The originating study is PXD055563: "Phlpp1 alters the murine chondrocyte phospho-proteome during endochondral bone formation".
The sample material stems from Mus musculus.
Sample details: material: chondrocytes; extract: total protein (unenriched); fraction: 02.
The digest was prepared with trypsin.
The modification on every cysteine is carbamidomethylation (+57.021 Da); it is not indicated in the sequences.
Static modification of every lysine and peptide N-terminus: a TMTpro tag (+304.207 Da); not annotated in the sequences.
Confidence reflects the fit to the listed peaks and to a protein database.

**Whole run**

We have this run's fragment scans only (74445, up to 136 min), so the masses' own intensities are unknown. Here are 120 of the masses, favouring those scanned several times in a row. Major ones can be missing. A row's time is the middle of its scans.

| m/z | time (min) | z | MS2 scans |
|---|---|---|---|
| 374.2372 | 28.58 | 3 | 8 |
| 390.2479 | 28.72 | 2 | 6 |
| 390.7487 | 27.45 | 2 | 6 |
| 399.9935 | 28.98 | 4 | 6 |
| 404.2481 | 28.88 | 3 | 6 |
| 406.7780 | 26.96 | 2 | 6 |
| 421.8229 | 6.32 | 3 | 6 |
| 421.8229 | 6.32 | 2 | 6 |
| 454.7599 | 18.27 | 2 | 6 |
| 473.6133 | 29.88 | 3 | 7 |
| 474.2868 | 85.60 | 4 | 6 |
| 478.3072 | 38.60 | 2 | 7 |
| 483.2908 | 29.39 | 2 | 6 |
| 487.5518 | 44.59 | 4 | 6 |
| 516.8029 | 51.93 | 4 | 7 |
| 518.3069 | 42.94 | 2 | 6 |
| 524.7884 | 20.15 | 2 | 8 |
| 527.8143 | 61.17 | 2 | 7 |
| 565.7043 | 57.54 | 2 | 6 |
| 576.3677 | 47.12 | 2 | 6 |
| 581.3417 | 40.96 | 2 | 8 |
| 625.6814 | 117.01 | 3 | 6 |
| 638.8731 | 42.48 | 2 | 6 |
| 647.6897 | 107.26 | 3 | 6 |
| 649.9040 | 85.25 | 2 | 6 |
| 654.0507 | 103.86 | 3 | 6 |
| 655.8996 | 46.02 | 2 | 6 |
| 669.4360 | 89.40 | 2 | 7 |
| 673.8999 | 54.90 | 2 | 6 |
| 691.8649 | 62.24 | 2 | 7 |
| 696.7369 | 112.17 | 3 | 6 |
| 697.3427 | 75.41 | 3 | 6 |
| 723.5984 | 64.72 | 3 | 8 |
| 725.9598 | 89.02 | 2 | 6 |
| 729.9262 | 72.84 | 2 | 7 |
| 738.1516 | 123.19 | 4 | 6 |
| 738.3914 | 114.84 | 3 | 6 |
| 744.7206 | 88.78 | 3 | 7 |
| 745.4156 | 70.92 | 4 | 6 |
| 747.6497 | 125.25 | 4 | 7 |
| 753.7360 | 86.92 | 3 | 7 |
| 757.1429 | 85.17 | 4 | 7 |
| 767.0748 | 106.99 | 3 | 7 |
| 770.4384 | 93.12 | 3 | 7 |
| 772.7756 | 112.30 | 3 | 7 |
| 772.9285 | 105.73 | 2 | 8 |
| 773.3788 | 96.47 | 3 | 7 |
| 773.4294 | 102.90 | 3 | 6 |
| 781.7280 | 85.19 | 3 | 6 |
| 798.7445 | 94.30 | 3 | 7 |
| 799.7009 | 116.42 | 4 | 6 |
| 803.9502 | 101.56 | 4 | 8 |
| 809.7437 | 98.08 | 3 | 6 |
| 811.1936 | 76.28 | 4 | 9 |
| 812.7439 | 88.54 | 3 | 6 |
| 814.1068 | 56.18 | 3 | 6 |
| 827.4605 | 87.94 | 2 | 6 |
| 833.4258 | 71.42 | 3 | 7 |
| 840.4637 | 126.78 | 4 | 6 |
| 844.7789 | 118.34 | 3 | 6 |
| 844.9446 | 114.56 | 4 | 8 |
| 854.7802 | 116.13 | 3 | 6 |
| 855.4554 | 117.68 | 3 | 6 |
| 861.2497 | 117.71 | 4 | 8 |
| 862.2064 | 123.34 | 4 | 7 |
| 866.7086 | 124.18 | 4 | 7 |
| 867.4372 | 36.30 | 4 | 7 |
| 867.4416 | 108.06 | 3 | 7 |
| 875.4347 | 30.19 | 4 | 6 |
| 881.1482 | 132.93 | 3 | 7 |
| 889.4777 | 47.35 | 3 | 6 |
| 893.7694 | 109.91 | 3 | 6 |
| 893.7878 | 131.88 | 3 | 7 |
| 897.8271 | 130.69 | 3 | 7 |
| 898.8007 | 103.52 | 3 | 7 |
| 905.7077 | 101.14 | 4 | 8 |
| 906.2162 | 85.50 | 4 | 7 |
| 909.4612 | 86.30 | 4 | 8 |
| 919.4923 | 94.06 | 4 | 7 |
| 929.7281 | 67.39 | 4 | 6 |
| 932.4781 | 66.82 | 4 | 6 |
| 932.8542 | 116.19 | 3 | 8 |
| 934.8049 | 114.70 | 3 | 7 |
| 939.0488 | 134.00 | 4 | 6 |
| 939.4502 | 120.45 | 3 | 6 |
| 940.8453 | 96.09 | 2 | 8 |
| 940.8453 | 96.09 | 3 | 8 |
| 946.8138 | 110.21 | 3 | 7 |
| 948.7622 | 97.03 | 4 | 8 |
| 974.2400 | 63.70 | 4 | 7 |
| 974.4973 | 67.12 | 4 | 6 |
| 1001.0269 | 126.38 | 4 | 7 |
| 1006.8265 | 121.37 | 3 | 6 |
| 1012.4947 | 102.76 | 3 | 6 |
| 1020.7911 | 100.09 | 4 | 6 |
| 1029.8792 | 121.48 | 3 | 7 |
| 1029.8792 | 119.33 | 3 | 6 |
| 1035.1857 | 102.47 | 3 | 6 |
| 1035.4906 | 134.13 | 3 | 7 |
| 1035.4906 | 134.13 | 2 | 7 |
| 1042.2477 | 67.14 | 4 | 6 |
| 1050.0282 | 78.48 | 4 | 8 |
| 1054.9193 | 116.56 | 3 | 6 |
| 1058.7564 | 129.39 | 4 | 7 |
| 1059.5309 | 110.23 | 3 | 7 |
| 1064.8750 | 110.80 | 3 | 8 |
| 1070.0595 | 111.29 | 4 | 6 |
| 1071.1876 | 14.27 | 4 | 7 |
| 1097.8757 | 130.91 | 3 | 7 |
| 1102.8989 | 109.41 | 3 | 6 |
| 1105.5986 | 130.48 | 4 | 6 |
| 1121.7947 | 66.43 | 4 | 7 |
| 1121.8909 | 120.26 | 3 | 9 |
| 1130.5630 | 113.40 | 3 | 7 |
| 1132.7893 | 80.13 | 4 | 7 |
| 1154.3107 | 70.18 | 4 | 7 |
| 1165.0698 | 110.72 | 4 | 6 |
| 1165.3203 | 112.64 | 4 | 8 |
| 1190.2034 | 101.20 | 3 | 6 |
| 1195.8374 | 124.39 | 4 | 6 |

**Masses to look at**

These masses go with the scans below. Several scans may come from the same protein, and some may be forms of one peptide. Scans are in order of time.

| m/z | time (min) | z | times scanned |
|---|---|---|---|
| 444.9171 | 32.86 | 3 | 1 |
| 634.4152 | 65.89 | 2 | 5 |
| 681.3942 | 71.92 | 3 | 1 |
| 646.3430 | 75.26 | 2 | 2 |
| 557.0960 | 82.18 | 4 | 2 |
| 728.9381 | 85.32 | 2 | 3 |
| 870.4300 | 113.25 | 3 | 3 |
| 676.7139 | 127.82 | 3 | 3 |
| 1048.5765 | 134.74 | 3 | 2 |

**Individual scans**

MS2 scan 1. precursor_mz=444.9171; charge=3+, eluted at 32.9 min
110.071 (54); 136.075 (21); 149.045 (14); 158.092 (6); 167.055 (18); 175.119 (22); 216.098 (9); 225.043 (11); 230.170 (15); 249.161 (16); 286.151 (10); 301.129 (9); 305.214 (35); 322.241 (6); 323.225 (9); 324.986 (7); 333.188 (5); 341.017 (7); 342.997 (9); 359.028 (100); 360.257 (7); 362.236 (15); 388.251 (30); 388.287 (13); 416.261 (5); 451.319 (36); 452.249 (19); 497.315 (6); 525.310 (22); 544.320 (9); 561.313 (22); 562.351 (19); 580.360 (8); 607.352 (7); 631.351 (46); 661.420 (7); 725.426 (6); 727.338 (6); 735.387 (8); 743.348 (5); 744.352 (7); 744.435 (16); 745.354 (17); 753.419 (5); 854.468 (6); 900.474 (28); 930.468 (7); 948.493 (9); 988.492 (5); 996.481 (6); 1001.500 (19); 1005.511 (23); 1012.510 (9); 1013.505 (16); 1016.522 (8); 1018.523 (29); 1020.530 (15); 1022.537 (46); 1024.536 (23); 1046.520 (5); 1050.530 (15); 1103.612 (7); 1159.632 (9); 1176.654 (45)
Candidates: {"M[Oxidation]HLSQIQR": "almost certain, 99%"}
Protein: Eukaryotic translation initiation factor 3 subunit A (Eif3a, P23116)
Peaks accounted for:
110.071 → Imm-H
158.092 → y1-NH3
175.119 → y1
286.151 → y2-NH3
305.214 → tag ion
416.261 → y3
452.249 → b1
525.310 → b2-CH4SO
544.320 → y4
561.313 → a2
631.351 → y5
725.426 → b4-CH4SO
744.435 → y6

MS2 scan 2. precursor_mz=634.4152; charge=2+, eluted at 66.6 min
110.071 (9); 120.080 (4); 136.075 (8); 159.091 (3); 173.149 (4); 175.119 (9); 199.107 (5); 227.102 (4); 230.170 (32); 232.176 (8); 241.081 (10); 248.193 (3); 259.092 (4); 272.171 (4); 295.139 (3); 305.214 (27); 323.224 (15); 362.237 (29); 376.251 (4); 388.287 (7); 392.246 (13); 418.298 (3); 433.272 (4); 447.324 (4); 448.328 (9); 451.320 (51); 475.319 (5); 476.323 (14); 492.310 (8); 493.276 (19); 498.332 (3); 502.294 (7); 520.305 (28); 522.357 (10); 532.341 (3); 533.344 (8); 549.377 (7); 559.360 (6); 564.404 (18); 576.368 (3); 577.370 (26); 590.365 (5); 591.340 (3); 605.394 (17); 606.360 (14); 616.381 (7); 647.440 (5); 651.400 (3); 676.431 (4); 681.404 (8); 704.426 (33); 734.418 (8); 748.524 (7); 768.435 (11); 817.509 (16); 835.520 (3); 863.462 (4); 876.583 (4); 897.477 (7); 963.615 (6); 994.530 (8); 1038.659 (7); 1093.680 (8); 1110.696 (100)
Candidates: no peptide assigned

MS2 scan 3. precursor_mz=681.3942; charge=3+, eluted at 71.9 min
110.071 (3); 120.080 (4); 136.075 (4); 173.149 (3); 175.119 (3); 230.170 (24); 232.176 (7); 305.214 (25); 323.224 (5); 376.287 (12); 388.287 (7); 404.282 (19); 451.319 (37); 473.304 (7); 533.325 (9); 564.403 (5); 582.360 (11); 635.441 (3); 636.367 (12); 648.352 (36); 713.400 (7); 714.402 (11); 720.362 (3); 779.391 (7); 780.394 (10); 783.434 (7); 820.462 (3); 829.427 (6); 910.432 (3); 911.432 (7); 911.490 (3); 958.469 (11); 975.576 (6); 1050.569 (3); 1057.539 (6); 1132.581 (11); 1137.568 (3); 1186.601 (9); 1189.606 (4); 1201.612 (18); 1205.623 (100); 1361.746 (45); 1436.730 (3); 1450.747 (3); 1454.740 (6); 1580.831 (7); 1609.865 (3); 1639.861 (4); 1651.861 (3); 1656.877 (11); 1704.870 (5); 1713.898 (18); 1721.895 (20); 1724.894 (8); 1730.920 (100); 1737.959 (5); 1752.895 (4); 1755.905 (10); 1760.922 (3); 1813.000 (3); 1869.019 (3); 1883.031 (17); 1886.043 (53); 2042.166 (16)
Candidates: {"PAYFQRPENALK": "highly likely, 90%"}
Protein: Eukaryotic translation initiation factor 3 subunit A (Eif3a, P23116)
Peaks accounted for:
120.080 → Imm-F
136.075 → Imm-Y
305.214 → tag ion
451.319 → y1
473.304 → b2
564.403 → y2
635.441 → y3
636.367 → b3
783.434 → b4
911.490 → b5
975.576 → y6
1050.569 → b6-NH3
2042.166 → precursor

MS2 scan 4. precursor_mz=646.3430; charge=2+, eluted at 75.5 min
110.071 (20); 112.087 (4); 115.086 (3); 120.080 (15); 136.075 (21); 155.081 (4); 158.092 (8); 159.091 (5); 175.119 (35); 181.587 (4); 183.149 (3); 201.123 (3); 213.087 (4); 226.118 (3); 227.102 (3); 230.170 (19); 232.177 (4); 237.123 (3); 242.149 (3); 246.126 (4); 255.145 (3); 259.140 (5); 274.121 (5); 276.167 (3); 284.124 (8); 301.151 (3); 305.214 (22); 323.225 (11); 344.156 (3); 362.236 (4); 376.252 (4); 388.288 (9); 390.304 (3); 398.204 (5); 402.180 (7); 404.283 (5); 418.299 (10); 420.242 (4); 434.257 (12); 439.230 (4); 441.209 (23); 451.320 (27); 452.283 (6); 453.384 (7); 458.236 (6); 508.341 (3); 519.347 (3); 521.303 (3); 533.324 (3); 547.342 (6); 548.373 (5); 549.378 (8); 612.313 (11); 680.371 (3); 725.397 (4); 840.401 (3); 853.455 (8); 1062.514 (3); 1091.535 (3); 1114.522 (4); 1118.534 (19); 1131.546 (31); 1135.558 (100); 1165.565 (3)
Candidates: {"FCLQYTR": "almost certain, 99%"}
Protein: Eukaryotic translation initiation factor 3 subunit A (Eif3a, P23116)
Peaks accounted for:
112.087 → Imm-R-NH3
120.080 → Imm-F
136.075 → Imm-Y
158.092 → y1-NH3
175.119 → y1
259.140 → y2-NH3
276.167 → y2
305.214 → tag ion
402.180 → internal CLQ
439.230 → y3
452.283 → b1
612.313 → b2
680.371 → y5
725.397 → b3
840.401 → y6
853.455 → b4

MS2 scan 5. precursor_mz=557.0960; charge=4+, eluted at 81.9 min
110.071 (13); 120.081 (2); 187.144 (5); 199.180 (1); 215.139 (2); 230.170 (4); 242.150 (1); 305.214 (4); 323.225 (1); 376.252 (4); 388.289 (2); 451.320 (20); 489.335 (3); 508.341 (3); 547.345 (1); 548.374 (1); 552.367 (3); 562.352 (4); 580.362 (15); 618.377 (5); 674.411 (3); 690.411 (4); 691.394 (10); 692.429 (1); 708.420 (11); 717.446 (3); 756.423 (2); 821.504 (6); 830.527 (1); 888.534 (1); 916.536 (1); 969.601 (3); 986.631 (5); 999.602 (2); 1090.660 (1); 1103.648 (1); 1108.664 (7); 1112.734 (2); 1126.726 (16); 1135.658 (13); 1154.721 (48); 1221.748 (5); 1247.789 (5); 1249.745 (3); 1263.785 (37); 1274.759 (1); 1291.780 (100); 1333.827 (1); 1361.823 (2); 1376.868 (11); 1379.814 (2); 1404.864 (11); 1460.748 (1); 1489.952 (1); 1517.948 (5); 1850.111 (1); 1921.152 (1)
Candidates: {"ALEVIRPAHILQEK": "almost certain, 99%"}
Protein: Eukaryotic translation initiation factor 3 subunit A (Eif3a, P23116)
Peaks accounted for:
110.071 → Imm-H
242.150 → internal LQ
305.214 → tag ion
376.252 → b1
451.320 → y1
489.335 → b2
562.352 → y2-H2O
580.362 → y2
618.377 → b3
690.411 → y3-H2O
691.394 → y3-NH3
708.420 → y3
717.446 → b4
821.504 → y4
830.527 → b5
969.601 → b6-NH3
986.631 → b6
1126.726 → a8
1154.721 → b8
1263.785 → a9
1274.759 → b9-NH3
1291.780 → b9
1376.868 → a10
1404.864 → b10
1489.952 → a11
1517.948 → b11
1850.111 → y13

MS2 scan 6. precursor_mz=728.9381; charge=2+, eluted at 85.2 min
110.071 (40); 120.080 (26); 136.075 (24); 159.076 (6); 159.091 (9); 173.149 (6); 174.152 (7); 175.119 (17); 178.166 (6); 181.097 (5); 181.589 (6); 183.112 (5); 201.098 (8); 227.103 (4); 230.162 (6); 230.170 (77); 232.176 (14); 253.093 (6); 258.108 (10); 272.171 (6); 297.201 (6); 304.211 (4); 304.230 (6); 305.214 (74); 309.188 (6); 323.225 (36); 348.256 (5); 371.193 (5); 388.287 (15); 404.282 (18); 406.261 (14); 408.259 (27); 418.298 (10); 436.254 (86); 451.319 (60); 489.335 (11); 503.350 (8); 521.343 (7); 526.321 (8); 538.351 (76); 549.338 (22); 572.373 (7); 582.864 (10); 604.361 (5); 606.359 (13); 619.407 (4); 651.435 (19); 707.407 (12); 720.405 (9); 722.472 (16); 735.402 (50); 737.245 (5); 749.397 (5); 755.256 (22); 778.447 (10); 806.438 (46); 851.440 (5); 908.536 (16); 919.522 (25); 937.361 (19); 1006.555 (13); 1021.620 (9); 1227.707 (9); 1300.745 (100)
Candidates: {"MLGEALSK": "almost certain, 99%"}
Protein: Prohibitin-2 (Phb2, O35129)
Peaks accounted for:
258.108 → internal GEA
305.214 → tag ion
371.193 → internal LGEA
408.259 → a1
436.254 → b1
451.319 → y1
521.343 → a2
538.351 → y2
549.338 → b2
606.359 → b3
651.435 → y3
707.407 → a4
722.472 → y4
735.402 → b4
778.447 → a5
806.438 → b5
908.536 → y6
919.522 → b6
1006.555 → b7
1021.620 → y7

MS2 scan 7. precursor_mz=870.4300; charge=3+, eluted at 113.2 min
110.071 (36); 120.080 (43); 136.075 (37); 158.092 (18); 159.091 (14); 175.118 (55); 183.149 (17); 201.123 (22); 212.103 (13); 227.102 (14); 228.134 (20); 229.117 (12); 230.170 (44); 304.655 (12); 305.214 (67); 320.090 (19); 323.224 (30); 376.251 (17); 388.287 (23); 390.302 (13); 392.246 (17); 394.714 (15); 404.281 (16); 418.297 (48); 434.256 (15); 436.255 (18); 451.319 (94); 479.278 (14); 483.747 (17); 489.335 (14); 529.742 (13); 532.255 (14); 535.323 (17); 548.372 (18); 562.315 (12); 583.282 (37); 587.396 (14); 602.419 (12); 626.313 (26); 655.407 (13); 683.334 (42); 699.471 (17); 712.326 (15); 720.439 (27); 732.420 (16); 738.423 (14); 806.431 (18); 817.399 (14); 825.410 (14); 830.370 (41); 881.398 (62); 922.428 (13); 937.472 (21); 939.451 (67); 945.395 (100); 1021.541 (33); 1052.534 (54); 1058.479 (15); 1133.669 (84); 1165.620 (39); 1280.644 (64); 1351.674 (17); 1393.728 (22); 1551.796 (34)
Candidates: {"SSM[Oxidation]GM[Oxidation]DISAIDLINIESFSSR": "almost certain, 99%"}
Protein: Nucleolar protein 56 (Nop56, Q9D6Z1)
Peaks accounted for:
120.080 → Imm-F
158.092 → y1-NH3
175.118 → y1
201.123 → internal IS
228.134 → internal IN
229.117 → internal DI
305.214 → tag ion
320.090 → internal GM[Oxidation]D
392.246 → b1
479.278 → b2
562.315 → b3-CH4SO
583.282 → y5
626.313 → b3
683.334 → b4
712.326 → y6
825.410 → y7
830.370 → b5
881.398 → b6-CH4SO
922.428 → y8-NH3
939.451 → y8
945.395 → b6
1052.534 → y9
1058.479 → b7
1165.620 → y10
1280.644 → y11
1393.728 → y12
1551.796 → y14

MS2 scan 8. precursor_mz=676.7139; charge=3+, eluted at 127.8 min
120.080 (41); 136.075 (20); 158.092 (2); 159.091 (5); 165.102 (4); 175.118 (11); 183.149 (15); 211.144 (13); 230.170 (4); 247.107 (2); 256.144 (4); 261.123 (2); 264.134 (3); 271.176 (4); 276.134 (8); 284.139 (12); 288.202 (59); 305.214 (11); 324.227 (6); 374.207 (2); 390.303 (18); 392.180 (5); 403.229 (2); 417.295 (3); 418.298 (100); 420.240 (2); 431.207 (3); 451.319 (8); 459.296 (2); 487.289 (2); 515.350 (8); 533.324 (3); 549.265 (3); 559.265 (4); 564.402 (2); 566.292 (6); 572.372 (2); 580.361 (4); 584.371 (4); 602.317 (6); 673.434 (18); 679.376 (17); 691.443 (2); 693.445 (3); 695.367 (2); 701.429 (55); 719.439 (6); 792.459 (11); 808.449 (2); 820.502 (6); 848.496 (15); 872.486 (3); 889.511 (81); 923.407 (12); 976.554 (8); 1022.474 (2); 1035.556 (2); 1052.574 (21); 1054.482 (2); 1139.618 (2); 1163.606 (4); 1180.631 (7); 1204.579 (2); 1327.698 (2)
Candidates: {"IPWFQYPIIYDIR": "almost certain, 99%"}
Protein: Prohibitin-2 (Phb2, O35129)
Peaks accounted for:
120.080 → Imm-F
136.075 → Imm-Y
158.092 → y1-NH3
159.091 → Imm-W
175.118 → y1
183.149 → internal PI-CO
211.144 → internal PI
256.144 → internal PW-CO
261.123 → internal YP
271.176 → y2-NH3
276.134 → internal FQ
284.139 → internal PW
288.202 → y2
305.214 → tag ion
324.227 → internal PII
374.207 → internal YPI
390.303 → a1
392.180 → internal IYD
403.229 → y3
418.298 → b1
431.207 → internal PWF
487.289 → internal YPII
515.350 → b2
549.265 → y4-NH3
559.265 → internal PWFQ
566.292 → y4
602.317 → internal PIIYD
673.434 → a3
679.376 → y5
701.429 → b3
792.459 → y6
820.502 → a4
848.496 → b4
872.486 → y7-NH3
889.511 → y7
976.554 → b5
1035.556 → y8-NH3
1052.574 → y8
1139.618 → b6
1163.606 → y9-NH3
1180.631 → y9
1327.698 → y10

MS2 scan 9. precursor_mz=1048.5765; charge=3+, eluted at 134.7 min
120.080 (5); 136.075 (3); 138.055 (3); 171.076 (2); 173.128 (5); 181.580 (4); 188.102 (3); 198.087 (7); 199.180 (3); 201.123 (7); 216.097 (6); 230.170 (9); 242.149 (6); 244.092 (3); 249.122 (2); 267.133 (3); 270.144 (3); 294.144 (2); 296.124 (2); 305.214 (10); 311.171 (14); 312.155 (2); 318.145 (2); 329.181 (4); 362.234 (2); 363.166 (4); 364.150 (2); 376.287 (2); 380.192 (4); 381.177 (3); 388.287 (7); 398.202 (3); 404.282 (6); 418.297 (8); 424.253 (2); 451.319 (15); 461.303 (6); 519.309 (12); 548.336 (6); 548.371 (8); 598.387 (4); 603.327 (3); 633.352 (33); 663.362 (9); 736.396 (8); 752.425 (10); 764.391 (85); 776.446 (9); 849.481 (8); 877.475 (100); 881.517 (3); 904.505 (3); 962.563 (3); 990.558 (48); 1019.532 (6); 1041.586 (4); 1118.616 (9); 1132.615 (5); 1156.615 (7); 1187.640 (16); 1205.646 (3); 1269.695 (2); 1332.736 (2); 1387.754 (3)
Candidates: {"VDNMIIQSISLLDQLDKDINTF": "almost certain, 99%"}
Protein: Nucleolar protein 56 (Nop56, Q9D6Z1)
Peaks accounted for:
120.080 → Imm-F
173.128 → internal SI-CO
188.102 → internal QS-CO
198.087 → internal QS-H2O
201.123 → internal SI
216.097 → internal QS
242.149 → internal IQ
244.092 → internal DQ
249.122 → y2-H2O
267.133 → y2
305.214 → tag ion
311.171 → internal IQS-H2O
329.181 → internal IQS
363.166 → y3-H2O
364.150 → y3-NH3
376.287 → a1
381.177 → y3
404.282 → b1
519.309 → b2
548.336 → internal DK
633.352 → b3
663.362 → internal DKD
736.396 → a4
764.391 → b4
776.446 → internal LDKD
849.481 → a5
877.475 → b5
962.563 → a6
990.558 → b6
1041.586 → y6
1118.616 → b7
1156.615 → y7
1187.640 → b8-H2O
1205.646 → b8
1269.695 → y8
1387.754 → b10-H2O

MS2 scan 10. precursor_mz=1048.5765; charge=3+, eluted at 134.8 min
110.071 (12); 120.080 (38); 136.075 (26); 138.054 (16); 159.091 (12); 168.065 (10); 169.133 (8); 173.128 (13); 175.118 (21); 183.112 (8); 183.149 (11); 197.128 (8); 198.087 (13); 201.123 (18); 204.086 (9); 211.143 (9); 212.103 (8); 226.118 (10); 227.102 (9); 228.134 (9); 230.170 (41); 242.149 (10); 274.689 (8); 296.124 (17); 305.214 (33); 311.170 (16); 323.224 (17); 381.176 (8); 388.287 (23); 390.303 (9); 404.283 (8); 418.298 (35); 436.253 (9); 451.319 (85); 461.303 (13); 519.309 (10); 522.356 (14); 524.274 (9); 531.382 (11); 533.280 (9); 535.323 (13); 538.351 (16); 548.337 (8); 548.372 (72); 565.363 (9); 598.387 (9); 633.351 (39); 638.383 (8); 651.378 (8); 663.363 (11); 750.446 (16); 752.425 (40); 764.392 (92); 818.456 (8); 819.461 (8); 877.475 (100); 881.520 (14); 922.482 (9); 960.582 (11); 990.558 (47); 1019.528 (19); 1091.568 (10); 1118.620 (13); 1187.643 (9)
The same precursor as scan 9 and at about the same time. The peaks in common include that scan's b1, b2, b3, b4, b5, b6, b7 and y3.
Candidates: {"VDNMIIQSISLLDQLDKDINTF": "highly likely, 90%"}
Protein: Nucleolar protein 56 (Nop56, Q9D6Z1)
Peaks accounted for:
120.080 → Imm-F
305.214 → tag ion
381.176 → y3
404.283 → b1
519.309 → b2
633.351 → b3
663.363 → internal DKD
764.392 → b4
877.475 → b5
990.558 → b6
1118.620 → b7
1187.643 → b8-H2O

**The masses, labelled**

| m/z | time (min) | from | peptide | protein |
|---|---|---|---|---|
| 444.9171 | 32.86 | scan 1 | M[Oxidation]HLSQIQR | Eif3a |
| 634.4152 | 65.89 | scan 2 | unknown | - |
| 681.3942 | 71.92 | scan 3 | PAYFQRPENALK | Eif3a |
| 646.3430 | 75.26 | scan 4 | FCLQYTR | Eif3a |
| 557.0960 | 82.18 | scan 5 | ALEVIRPAHILQEK | Eif3a |
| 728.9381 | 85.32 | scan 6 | MLGEALSK | Phb2 |
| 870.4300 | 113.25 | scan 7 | SSM[Oxidation]GM[Oxidation]DISAIDLINIESFSSR | Nop56 |
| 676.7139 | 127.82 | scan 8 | IPWFQYPIIYDIR | Phb2 |
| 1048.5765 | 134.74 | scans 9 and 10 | VDNMIIQSISLLDQLDKDINTF | Nop56 |

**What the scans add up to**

- Scans 1, 3, 4 and 5: 4 peptides of Eukaryotic translation initiation factor 3 subunit A (Eif3a, P23116). These scans cover residues 2-13, 184-190, 203-210 and 533-546 of its 1344 residues.
- Scans 6 and 8: 2 peptides of Prohibitin-2 (Phb2, O35129). These scans cover residues 72-84 and 237-244 of its 299 residues.
- Scans 7, 9 and 10: 2 peptides of Nucleolar protein 56 (Nop56, Q9D6Z1). These scans cover residues 164-185 and 250-270 of its 580 residues.